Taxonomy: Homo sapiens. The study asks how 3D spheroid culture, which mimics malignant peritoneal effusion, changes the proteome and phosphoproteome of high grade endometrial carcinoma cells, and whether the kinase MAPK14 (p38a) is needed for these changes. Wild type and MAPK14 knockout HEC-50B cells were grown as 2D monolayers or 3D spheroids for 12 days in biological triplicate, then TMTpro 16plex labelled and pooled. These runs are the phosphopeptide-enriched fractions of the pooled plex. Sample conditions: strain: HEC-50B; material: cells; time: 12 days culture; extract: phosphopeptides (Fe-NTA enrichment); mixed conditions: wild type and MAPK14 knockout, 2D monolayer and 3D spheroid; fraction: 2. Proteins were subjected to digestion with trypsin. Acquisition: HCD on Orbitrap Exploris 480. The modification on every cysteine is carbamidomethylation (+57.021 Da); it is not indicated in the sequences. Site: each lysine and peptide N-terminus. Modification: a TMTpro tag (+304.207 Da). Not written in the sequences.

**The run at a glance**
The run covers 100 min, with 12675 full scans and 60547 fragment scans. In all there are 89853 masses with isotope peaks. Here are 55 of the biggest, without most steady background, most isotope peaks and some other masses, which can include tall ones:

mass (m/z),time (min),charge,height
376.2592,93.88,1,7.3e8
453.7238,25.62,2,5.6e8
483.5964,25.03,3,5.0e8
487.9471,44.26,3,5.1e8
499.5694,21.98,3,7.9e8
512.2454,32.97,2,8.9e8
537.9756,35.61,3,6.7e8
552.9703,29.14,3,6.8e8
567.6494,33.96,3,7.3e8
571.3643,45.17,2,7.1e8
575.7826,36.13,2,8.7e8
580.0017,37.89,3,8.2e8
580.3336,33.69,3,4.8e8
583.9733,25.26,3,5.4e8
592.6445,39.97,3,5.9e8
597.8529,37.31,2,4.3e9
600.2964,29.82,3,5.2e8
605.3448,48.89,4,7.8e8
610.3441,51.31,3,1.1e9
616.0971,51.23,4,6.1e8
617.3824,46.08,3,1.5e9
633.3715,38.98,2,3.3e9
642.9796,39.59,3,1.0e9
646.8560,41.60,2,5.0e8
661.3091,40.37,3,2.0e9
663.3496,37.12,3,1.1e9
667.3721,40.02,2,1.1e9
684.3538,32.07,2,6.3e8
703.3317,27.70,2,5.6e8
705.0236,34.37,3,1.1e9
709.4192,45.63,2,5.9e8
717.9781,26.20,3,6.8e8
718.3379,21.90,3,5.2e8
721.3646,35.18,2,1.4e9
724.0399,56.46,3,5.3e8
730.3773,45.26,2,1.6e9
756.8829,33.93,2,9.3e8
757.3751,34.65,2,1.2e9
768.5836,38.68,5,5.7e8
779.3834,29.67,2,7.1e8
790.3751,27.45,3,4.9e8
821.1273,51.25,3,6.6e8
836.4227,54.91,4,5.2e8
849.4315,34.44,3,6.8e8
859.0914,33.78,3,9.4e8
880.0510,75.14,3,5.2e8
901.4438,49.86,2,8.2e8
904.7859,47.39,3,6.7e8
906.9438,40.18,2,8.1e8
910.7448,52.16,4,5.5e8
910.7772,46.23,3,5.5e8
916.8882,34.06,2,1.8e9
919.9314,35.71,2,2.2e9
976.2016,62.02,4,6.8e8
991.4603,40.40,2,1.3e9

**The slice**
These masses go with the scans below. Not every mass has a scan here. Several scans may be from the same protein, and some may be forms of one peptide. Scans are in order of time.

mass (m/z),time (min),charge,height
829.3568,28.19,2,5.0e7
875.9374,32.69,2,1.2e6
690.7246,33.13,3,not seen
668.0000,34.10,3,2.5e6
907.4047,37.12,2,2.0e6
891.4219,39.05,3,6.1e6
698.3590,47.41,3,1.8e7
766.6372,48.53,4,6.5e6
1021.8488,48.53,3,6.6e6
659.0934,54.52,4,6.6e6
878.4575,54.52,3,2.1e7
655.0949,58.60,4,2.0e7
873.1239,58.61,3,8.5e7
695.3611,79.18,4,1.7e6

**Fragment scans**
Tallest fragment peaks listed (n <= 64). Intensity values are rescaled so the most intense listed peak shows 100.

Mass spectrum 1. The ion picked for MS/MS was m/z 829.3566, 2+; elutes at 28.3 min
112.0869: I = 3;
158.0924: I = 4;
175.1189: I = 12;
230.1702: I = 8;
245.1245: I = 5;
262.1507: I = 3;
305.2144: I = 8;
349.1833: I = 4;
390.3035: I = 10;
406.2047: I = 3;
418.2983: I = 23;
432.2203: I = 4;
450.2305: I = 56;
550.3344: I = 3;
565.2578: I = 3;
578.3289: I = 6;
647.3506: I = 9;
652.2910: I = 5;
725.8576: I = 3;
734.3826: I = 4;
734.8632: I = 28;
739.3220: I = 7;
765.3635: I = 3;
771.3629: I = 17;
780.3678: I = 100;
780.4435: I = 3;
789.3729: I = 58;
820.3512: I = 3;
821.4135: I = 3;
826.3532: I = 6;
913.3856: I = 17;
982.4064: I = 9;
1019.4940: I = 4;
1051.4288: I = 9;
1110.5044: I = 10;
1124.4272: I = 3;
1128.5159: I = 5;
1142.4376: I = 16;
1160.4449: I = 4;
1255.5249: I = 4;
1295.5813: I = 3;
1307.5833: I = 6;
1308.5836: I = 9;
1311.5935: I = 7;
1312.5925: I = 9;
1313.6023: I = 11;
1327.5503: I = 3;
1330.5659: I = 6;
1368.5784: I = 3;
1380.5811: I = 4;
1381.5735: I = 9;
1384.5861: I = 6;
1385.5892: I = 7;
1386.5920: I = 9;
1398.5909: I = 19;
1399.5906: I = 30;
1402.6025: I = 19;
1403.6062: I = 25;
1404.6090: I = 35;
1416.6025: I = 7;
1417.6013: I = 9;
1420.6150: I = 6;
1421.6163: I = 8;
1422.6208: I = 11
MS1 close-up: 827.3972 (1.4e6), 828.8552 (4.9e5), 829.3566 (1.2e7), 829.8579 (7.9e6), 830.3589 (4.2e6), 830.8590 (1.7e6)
Peptide matches:
1. LCS(+79.97)SSSSDTSSR - 0.98
Source protein: Zinc finger C3HC-type protein 1 (ZC3HC1, Q86WB0)
Fragment matches: 175.1189 y1+, 262.1507 y2+, 349.1833 y3+, 450.2305 y4+, 565.2578 y5+, 652.2910 y6+, 739.3220 y7+, 826.3532 y8+, 913.3856 y9+, 418.2983 b1+, 578.3289 b2+, 158.0924 y1-NH3+, 245.1245 y2-NH3+, 432.2203 y4-H2O+, 982.4064 y10-H3PO4+, 1142.4376 y11-H3PO4+, 647.3506 b3-H3PO4+, 734.3826 b4-H3PO4+, 821.4135 b5-H3PO4+, 1110.5044 b8-H3PO4+, 390.3035 a1+, 550.3344 a2+, 780.3678 precursor-H3PO4++, 820.3512 precursor-H2O++, 112.0869 immonium R-NH3, 305.2144 whole tag

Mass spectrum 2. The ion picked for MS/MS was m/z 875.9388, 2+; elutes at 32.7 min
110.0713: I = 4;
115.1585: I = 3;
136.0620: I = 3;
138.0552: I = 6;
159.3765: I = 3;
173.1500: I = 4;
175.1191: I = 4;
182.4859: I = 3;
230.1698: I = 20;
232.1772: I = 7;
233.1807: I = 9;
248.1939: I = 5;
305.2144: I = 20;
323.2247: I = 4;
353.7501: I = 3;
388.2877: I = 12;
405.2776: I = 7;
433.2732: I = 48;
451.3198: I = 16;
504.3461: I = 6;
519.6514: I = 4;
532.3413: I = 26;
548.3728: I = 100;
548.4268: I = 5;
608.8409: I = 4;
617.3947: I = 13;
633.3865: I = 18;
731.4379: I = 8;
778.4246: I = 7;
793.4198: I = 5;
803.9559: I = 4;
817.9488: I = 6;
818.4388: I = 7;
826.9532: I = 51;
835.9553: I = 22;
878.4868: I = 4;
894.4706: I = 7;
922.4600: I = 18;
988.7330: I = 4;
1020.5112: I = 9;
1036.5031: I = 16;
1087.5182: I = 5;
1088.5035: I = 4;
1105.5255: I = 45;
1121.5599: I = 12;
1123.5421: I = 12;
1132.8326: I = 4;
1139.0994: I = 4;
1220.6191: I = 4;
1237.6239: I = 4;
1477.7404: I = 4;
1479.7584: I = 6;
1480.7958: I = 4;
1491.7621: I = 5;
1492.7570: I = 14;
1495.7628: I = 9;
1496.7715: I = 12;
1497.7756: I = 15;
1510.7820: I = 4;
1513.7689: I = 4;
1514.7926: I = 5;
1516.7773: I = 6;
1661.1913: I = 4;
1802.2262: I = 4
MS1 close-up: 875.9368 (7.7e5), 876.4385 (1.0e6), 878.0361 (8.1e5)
Peptide matches:
1. QVTCENS(+79.97)PK - 0.99
Source protein: Centromere-associated protein E (CENPE, Q02224)
Fragment matches: 451.3198 y1+, 548.3728 y2+, 433.2732 b1+, 532.3413 b2+, 633.3865 b3+, 793.4198 b4+, 922.4600 b5+, 1036.5031 b6+, 617.3947 y3-H3PO4+, 731.4379 y4-H3PO4+, 1020.5112 y6-H3PO4+, 1121.5599 y7-H3PO4+, 1220.6191 y8-H3PO4+, 1105.5255 b7-H3PO4+, 405.2776 a1+, 504.3461 a2+, 894.4706 a5+, 826.9532 precursor-H3PO4++, 305.2144 whole tag

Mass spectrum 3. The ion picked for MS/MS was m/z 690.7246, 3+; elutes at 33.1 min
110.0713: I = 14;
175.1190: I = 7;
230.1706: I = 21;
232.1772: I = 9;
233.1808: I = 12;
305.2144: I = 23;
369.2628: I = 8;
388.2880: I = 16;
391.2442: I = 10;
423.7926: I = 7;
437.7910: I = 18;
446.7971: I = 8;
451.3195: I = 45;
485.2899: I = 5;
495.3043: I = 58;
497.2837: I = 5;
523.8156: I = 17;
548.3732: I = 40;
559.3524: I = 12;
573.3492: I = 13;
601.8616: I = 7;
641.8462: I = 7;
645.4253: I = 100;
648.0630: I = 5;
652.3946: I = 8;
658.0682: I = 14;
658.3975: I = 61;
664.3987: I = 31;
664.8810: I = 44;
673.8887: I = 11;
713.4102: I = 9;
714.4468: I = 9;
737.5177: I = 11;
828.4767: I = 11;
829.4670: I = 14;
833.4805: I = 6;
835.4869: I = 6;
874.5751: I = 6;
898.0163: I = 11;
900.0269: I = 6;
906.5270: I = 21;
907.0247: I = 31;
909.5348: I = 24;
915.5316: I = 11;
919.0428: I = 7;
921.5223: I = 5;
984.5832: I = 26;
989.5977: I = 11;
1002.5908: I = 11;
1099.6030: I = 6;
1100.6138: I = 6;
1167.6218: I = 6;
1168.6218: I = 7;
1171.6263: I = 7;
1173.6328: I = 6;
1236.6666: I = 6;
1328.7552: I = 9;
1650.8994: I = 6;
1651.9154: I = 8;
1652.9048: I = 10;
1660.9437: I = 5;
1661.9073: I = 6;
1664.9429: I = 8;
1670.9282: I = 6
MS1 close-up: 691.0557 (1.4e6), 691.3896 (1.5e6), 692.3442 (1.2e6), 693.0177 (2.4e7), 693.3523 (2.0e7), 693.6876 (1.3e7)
Peptide matches:
1. KHNGVGGS(+79.97)PPK - 0.99
Source protein: Paired amphipathic helix protein Sin3a (SIN3A, Q96ST3)
Fragment matches: 451.3195 y1+, 548.3732 y2+, 645.4253 y3+, 737.5177 b1+, 369.2628 b1++, 874.5751 b2+, 437.7910 b2++, 714.4468 y4-H3PO4+, 984.5832 y8-H3PO4+, 658.0682 precursor-H3PO4+++, 110.0713 immonium H, 305.2144 whole tag

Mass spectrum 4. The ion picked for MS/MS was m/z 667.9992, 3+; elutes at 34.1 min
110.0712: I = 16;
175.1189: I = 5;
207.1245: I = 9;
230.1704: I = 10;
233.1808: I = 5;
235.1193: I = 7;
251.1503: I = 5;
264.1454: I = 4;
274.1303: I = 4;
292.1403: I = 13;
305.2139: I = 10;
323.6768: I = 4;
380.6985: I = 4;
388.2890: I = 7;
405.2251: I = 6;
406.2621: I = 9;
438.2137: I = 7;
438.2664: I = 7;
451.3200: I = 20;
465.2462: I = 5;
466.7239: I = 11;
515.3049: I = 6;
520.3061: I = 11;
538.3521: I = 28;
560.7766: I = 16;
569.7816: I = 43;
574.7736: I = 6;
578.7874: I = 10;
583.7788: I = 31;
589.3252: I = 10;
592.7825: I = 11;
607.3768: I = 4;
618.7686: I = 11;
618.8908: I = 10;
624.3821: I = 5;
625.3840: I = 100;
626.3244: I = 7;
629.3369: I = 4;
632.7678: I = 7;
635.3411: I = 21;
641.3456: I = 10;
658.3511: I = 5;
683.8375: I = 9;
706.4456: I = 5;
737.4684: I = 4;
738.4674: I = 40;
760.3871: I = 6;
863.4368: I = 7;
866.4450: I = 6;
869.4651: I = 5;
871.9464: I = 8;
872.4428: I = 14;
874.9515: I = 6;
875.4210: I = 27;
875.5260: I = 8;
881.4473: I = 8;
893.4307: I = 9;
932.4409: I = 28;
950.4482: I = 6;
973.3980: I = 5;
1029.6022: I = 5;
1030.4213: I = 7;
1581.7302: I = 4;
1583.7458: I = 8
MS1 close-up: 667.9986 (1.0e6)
Peptide matches:
1. TNS(+79.97)GGGDGPHISSK - 0.99
Source protein: RNA-binding protein 33 (RBM33, Q96EV2)
Fragment matches: 451.3200 y1+, 538.3521 y2+, 625.3840 y3+, 738.4674 y4+, 875.5260 y5+, 438.2664 y5++, 1029.6022 y7+, 515.3049 y7++, 658.3511 y11++, 406.2621 b1+, 520.3061 b2+, 973.3980 b7+, 1030.4213 b8+, 632.7678 b10++, 607.3768 y3-H2O+, 589.3252 b3-H3PO4+, 760.3871 b6-H3PO4+, 875.4210 b7-H3PO4+, 932.4409 b8-H3PO4+, 583.7788 b10-H3PO4++, 683.8375 b12-H3PO4++, 635.3411 precursor-H3PO4+++, 207.1245 int. PH-CO, 235.1193 int. PH, 251.1503 int. HI, 292.1403 int. GPH, 405.2251 int. GPHI, 110.0712 immonium H, 305.2139 whole tag

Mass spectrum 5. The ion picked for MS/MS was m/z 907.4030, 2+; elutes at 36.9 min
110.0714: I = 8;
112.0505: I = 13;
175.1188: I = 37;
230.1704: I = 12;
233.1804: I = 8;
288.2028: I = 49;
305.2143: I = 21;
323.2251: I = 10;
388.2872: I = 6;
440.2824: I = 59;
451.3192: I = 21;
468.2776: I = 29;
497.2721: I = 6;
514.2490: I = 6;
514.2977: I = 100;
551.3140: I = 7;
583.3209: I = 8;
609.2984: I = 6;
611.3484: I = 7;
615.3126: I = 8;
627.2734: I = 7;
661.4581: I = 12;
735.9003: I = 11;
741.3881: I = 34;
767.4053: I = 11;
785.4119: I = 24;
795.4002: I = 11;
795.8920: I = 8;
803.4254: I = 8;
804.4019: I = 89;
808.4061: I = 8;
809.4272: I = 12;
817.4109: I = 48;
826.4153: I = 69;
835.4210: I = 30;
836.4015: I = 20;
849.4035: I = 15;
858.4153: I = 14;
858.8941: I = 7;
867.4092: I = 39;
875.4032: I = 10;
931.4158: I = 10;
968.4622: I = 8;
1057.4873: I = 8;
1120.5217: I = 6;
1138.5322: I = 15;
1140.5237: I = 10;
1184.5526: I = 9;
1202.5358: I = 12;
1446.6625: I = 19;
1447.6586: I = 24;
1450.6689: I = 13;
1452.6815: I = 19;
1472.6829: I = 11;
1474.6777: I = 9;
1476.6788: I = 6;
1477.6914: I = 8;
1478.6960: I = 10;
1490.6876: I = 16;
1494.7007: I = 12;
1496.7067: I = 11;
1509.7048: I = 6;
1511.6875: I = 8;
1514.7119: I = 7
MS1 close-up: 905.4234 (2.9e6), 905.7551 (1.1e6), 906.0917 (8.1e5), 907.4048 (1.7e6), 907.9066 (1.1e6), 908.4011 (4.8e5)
Peptide matches:
1. YM(+15.99)NSDTTS(+79.97)PELR - 0.90
2. YM(+15.99)NSDT(+79.97)TSPELR - 0.05
Too few site-determining ions to place the modification firmly.
Source protein: Paired amphipathic helix protein Sin3a (SIN3A, Q96ST3)
Fragment matches (best match): 175.1188 y1+, 288.2028 y2+, 514.2977 y4+, 468.2776 b1+, 615.3126 b2+, 931.4158 b5+, 497.2721 y4-NH3+, 583.3209 y5-H3PO4+, 785.4119 y7-H3PO4+, 551.3140 b2-CH4SO+, 968.4622 b6-CH4SO+, 1202.5358 b8-H3PO4+, 440.2824 a1+, 858.4153 precursor-H3PO4++, 875.4032 precursor-CH4SO++, 305.2143 whole tag

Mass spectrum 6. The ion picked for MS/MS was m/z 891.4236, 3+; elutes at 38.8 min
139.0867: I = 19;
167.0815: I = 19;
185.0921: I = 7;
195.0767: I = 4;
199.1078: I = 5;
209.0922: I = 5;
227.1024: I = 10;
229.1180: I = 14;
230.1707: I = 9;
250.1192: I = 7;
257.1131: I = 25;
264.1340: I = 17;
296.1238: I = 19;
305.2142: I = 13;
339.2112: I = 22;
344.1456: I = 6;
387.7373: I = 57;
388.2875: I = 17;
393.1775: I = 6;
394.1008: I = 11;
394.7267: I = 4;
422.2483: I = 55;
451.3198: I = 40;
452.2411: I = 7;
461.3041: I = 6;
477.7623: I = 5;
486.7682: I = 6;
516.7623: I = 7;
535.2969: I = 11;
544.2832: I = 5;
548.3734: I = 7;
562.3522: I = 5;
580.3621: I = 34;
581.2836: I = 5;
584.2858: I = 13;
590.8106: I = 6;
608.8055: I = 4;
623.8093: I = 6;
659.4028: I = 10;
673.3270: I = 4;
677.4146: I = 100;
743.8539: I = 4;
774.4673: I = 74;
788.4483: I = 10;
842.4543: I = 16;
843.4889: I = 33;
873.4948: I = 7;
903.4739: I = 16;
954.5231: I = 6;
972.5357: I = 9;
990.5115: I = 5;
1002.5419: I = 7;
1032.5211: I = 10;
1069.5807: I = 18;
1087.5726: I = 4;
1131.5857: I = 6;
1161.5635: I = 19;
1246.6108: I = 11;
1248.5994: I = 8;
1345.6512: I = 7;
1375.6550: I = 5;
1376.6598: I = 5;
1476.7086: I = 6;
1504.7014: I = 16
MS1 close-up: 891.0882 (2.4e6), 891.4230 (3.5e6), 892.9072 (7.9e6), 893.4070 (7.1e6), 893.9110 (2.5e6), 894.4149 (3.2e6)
Peptide matches:
1. QSSQPAETDSM(+15.99)SLS(+79.97)EKSR - 0.30
2. QSSQPAETDS(+79.97)M(+15.99)SLSEKSR - 0.15
3. QSSQPAETDSM(+15.99)S(+79.97)LSEKSR - 0.15
Too few site-determining ions to place the modification firmly.
Source protein: Zinc finger C3HC-type protein 1 (ZC3HC1, Q86WB0), if the peptide is right
Fragment matches (best match): 990.5115 y5+, 903.4739 b6+, 1032.5211 b7+, 1248.5994 b9+, 677.4146 y3-NH3+, 339.2112 y3-NH3++, 305.2142 whole tag

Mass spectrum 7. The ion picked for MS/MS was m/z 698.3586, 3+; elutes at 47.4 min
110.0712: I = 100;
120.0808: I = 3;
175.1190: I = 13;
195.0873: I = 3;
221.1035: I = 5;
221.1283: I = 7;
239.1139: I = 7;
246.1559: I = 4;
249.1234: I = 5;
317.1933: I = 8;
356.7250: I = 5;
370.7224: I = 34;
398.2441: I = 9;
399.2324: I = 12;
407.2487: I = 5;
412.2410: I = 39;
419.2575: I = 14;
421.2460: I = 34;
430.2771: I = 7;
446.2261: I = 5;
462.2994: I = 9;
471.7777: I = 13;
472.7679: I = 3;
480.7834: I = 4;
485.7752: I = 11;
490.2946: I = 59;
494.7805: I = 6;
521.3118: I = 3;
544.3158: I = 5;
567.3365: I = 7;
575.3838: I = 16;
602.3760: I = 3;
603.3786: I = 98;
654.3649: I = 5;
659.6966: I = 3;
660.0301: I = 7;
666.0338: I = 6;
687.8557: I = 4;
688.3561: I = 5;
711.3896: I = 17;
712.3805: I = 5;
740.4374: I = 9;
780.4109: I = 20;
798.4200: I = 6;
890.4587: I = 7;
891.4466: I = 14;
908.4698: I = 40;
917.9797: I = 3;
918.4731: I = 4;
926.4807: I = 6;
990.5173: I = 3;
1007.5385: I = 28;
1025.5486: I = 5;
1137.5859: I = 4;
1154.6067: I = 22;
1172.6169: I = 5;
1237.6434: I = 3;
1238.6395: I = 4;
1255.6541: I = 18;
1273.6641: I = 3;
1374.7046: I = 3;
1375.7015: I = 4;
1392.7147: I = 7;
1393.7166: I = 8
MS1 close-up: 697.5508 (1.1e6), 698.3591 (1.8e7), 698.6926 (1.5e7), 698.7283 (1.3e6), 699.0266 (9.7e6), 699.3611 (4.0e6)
Peptide matches:
1. NAIHT(+79.97)FVQSGSHLAAR - 0.50
2. NAIHTFVQS(+79.97)GSHLAAR - 0.45
Too few site-determining ions to place the modification firmly.
Source protein: Catalase (CAT, P04040)
Fragment matches (best match): 175.1190 y1+, 246.1559 y2+, 317.1933 y3+, 430.2771 y4+, 567.3365 y5+, 654.3649 y6+, 711.3896 y7+, 798.4200 y8+, 926.4807 y9+, 1025.5486 y10+, 1172.6169 y11+, 419.2575 b1+, 490.2946 b2+, 603.3786 b3+, 740.4374 b4+, 370.7224 b4++, 780.4109 y8-H2O+, 908.4698 y9-H2O+, 1007.5385 y10-H2O+, 1154.6067 y11-H2O+, 1255.6541 y12-H3PO4+, 1392.7147 y13-H3PO4+, 412.2410 b5-H3PO4++, 485.7752 b6-H3PO4++, 462.2994 a2+, 575.3838 a3+, 110.0712 immonium H, 120.0808 immonium F, 1393.7166 y13-H3PO4+ M+1

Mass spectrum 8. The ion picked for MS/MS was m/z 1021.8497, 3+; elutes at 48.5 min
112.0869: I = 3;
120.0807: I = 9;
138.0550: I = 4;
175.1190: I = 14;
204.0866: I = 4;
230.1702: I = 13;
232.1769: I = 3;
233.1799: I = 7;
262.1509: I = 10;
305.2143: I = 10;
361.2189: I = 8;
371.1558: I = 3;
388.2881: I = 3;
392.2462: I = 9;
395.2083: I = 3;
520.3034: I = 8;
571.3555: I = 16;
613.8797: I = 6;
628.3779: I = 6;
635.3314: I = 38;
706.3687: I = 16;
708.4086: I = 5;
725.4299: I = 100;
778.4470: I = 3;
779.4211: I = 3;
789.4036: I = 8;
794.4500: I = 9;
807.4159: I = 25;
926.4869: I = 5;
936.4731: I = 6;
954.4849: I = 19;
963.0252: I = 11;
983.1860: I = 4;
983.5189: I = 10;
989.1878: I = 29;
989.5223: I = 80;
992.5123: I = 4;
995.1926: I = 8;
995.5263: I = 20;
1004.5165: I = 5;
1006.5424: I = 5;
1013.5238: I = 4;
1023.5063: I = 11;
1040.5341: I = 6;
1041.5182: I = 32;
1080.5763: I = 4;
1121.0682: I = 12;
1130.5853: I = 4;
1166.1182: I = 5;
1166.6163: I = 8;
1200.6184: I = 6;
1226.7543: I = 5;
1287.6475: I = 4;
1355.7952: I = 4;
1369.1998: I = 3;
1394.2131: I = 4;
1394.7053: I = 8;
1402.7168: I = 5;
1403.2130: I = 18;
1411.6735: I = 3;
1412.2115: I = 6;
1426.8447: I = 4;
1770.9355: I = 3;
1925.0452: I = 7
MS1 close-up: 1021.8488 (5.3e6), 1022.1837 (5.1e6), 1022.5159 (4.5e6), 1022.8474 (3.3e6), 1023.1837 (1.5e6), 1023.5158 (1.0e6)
Peptide matches:
1. SQDATFSPGSEQAEKS(+79.97)PGPIVSR - 0.99
Source protein: Zinc finger C3HC-type protein 1 (ZC3HC1, Q86WB0)
Fragment matches: 175.1190 y1+, 262.1509 y2+, 361.2189 y3+, 571.3555 y5+, 628.3779 y6+, 725.4299 y7+, 392.2462 b1+, 520.3034 b2+, 635.3314 b3+, 706.3687 b4+, 807.4159 b5+, 954.4849 b6+, 1041.5182 b7+, 1411.6735 b11+, 708.4086 y7-NH3+, 794.4500 y8-H3PO4+, 1226.7543 y9-H3PO4+, 613.8797 y9-H3PO4++, 1355.7952 y10-H3PO4+, 1426.8447 y11-H3PO4+, 1925.0452 y16-H3PO4+, 963.0252 y16-H3PO4++, 1006.5424 y17-H3PO4++, 1166.1182 y20-H3PO4++, 1287.6475 y22-H3PO4++, 789.4036 b5-H2O+, 936.4731 b6-H2O+, 1023.5063 b7-H2O+, 1121.0682 b16-H3PO4++, 779.4211 a5+, 926.4869 a6+, 1013.5238 a7+, 989.1878 precursor-H3PO4+++, 371.1558 int. PGSE, 112.0869 immonium R-NH3, 120.0807 immonium F, 305.2143 whole tag, 989.5223 precursor-H3PO4+++ M+1, 1166.6163 y20-H3PO4++ M+1

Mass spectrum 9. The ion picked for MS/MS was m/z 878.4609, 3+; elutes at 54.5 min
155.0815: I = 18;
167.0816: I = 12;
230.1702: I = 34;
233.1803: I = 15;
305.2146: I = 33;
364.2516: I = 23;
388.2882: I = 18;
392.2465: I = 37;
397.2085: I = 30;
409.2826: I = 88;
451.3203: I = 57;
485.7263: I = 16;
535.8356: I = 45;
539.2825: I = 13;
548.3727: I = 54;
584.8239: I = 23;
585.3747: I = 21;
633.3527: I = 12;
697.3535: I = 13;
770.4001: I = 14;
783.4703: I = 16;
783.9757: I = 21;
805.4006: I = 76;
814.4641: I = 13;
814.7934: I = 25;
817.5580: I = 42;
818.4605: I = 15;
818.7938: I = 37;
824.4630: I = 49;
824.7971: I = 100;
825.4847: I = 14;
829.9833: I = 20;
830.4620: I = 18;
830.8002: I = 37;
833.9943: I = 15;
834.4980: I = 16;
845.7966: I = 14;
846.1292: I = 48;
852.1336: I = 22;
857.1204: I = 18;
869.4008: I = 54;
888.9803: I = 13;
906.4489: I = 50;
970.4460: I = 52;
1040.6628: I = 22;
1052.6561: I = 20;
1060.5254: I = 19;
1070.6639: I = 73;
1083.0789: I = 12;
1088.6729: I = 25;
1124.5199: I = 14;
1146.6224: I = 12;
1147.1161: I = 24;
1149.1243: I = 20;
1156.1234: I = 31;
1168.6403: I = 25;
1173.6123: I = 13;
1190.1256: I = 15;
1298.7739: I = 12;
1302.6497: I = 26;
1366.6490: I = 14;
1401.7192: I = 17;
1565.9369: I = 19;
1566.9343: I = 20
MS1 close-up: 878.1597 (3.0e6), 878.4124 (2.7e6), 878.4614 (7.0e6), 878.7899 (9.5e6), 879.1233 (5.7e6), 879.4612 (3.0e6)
Peptide matches:
1. SM(+15.99)GTGDTPGLEVPSS(+79.97)PLRK - 0.85
2. SM(+15.99)GTGDTPGLEVPS(+79.97)SPLRK - 0.05
Too few site-determining ions to place the modification firmly.
Source protein: Zinc finger C3HC-type protein 1 (ZC3HC1, Q86WB0)
Fragment matches (best match): 451.3203 y1+, 817.5580 y4+, 409.2826 y4++, 1168.6403 y7+, 584.8239 y7++, 392.2465 b1+, 539.2825 b2+, 697.3535 b4+, 869.4008 b6+, 970.4460 b7+, 1124.5199 b9+, 1366.6490 b11+, 1070.6639 y7-H3PO4+, 535.8356 y7-H3PO4++, 585.3747 y8-H3PO4++, 1298.7739 y9-H3PO4+, 1565.9369 y12-H3PO4+, 783.4703 y12-H3PO4++, 833.9943 y13-H3PO4++, 633.3527 b4-CH4SO+, 805.4006 b6-CH4SO+, 906.4489 b7-CH4SO+, 1060.5254 b9-CH4SO+, 1173.6123 b10-CH4SO+, 1302.6497 b11-CH4SO+, 1401.7192 b12-CH4SO+, 364.2516 a1+, 845.7966 precursor-H3PO4+++, 857.1204 precursor-CH4SO+++, 397.2085 int. PGLE, 305.2146 whole tag, 783.9757 y12-H3PO4++ M+1, 834.4980 y13-H3PO4++ M+1, 1566.9343 y12-H3PO4+ M+1

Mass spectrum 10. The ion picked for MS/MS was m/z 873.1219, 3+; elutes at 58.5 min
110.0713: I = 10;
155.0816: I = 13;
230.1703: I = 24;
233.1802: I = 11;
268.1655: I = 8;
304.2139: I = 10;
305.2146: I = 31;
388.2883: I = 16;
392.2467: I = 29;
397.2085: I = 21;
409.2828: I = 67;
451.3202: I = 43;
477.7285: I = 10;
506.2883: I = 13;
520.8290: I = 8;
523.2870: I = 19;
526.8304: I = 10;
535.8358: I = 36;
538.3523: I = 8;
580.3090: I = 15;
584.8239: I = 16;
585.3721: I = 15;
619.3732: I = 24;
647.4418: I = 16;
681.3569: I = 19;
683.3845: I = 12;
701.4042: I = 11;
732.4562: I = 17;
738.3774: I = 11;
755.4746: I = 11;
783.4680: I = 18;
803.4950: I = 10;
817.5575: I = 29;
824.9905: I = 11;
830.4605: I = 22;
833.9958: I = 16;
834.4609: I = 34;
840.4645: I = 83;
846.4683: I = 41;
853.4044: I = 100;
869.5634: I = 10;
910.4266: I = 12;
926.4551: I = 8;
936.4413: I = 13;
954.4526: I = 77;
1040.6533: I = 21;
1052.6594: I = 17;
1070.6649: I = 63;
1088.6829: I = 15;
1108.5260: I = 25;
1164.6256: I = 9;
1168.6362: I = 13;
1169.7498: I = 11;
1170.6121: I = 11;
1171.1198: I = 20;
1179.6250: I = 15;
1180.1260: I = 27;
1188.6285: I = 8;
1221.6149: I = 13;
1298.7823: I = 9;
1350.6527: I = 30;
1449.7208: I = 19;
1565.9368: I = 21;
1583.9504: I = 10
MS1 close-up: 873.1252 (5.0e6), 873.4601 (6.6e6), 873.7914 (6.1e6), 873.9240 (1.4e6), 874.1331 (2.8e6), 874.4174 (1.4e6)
Compared with scan 9, this peptide measures about 16.02 Da lighter. The peaks in common include that scan's b1+, y1+, y4+, y4++, y7+ and y7++. Moved by the same mass: scan 9's b9+ to 1108.5260, b11+ to 1350.6527.
Peptide matches:
1. SMGTGDTPGLEVPSS(+79.97)PLRK - 0.90
2. SMGTGDTPGLEVPS(+79.97)SPLRK - 0.05
Too few site-determining ions to place the modification firmly.
Source protein: Zinc finger C3HC-type protein 1 (ZC3HC1, Q86WB0)
Fragment matches (best match): 451.3202 y1+, 304.2139 y2++, 817.5575 y4+, 409.2828 y4++, 1168.6362 y7+, 584.8239 y7++, 392.2467 b1+, 523.2870 b2+, 580.3090 b3+, 681.3569 b4+, 738.3774 b5+, 853.4044 b6+, 954.4526 b7+, 1108.5260 b9+, 1221.6149 b10+, 1350.6527 b11+, 1449.7208 b12+, 1070.6649 y7-H3PO4+, 535.8358 y7-H3PO4++, 585.3721 y8-H3PO4++, 1298.7823 y9-H3PO4+, 1565.9368 y12-H3PO4+, 783.4680 y12-H3PO4++, 833.9958 y13-H3PO4++, 936.4413 b7-H2O+, 926.4551 a7+, 840.4645 precursor-H3PO4+++, 155.0816 int. PG, 268.1655 int. PGL, 397.2085 int. PGLE, 305.2146 whole tag

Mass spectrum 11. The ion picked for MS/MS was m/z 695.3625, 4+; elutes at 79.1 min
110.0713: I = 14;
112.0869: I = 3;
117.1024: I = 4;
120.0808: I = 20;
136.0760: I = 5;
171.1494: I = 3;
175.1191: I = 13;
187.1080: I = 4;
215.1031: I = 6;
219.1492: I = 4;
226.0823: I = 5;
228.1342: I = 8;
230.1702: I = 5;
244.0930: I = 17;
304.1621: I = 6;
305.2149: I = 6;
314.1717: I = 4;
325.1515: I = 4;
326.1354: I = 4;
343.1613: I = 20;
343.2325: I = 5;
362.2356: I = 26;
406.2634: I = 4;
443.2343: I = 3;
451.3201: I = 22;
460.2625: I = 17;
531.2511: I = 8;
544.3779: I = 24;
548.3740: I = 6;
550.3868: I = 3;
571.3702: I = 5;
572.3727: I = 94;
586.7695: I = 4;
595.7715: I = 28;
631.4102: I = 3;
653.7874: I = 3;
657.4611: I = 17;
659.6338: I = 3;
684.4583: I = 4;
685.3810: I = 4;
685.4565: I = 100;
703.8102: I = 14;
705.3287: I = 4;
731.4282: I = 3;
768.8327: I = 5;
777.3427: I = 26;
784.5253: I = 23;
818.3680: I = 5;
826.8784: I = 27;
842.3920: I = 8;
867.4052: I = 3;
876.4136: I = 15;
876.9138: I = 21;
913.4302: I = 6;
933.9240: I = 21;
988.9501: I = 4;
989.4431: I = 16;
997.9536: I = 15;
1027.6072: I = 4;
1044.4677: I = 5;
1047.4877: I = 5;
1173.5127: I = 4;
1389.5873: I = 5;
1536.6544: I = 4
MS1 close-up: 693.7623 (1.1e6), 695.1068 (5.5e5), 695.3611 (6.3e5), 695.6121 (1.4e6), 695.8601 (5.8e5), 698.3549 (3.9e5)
Peptide matches:
1. GPLLVQDVVFTDEMAHFDRER - 0.99
Source protein: Catalase (CAT, P04040)
Fragment matches: 175.1191 y1+, 304.1621 y2+, 460.2625 y3+, 531.2511 y8++, 595.7715 y9++, 703.8102 y11++, 777.3427 y12++, 826.8784 y13++, 876.4136 y14++, 933.9240 y15++, 997.9536 y16++, 1047.4877 y17++, 362.2356 b1+, 572.3727 b3+, 685.4565 b4+, 784.5253 b5+, 1027.6072 b7+, 443.2343 y3-NH3+, 705.3287 y5-NH3+, 842.3920 y6-NH3+, 913.4302 y7-NH3+, 1044.4677 y8-NH3+, 1173.5127 y9-NH3+, 586.7695 y9-H2O++, 1389.5873 y11-NH3+, 1536.6544 y12-NH3+, 768.8327 y12-NH3++, 818.3680 y13-NH3++, 867.4052 y14-H2O++, 988.9501 y16-H2O++, 989.4431 y16-NH3++, 544.3779 a3+, 657.4611 a4+, 187.1080 int. DV-CO, 215.1031 int. DV, 228.1342 int. VQ, 244.0930 int. QD, 314.1717 int. DVV, 343.1613 int. VQD, 110.0713 immonium H, 112.0869 immonium R-NH3, 120.0808 immonium F, 305.2149 whole tag, 876.9138 y14++ M+1

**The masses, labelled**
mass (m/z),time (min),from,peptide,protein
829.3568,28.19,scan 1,LCS(+79.97)SSSSDTSSR,ZC3HC1
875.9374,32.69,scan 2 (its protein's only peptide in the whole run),QVTCENS(+79.97)PK,CENPE (rests on one peptide)
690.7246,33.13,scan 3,KHNGVGGS(+79.97)PPK,SIN3A
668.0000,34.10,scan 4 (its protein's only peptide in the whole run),TNS(+79.97)GGGDGPHISSK,RBM33 (rests on one peptide)
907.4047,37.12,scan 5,YM(+15.99)NSDTTS(+79.97)PELR (site uncertain),SIN3A
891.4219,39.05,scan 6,QSSQPAETDSM(+15.99)SLS(+79.97)EKSR (only a guess),"ZC3HC1, if the peptide is right"
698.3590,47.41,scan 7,NAIHT(+79.97)FVQSGSHLAAR (site uncertain),CAT
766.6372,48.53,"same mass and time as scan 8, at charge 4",SQDATFSPGSEQAEKS(+79.97)PGPIVSR,ZC3HC1
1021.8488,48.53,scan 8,SQDATFSPGSEQAEKS(+79.97)PGPIVSR,ZC3HC1
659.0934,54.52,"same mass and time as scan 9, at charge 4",SM(+15.99)GTGDTPGLEVPSS(+79.97)PLRK (site uncertain),ZC3HC1
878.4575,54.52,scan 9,SM(+15.99)GTGDTPGLEVPSS(+79.97)PLRK (site uncertain),ZC3HC1
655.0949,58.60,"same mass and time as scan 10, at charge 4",SMGTGDTPGLEVPSS(+79.97)PLRK (site uncertain),ZC3HC1
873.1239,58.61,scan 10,SMGTGDTPGLEVPSS(+79.97)PLRK (site uncertain),ZC3HC1
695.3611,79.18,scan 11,GPLLVQDVVFTDEMAHFDRER,CAT

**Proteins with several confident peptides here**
- Scans 1, 8, 9 and 10: 3 peptides of Zinc finger C3HC-type protein 1 (ZC3HC1, Q86WB0). These scans cover residues 329-351, 381-399 and 405-416 of its 502 residues. Scan 6 may belong here too.
- Scans 3 and 5: 2 peptides of Paired amphipathic helix protein Sin3a (SIN3A, Q96ST3). These scans cover residues 853-863 and 1105-1116 of its 1273 residues.
- Scans 7 and 11: 2 peptides of Catalase (CAT, P04040). These scans cover residues 48-68 and 507-522 of its 527 residues.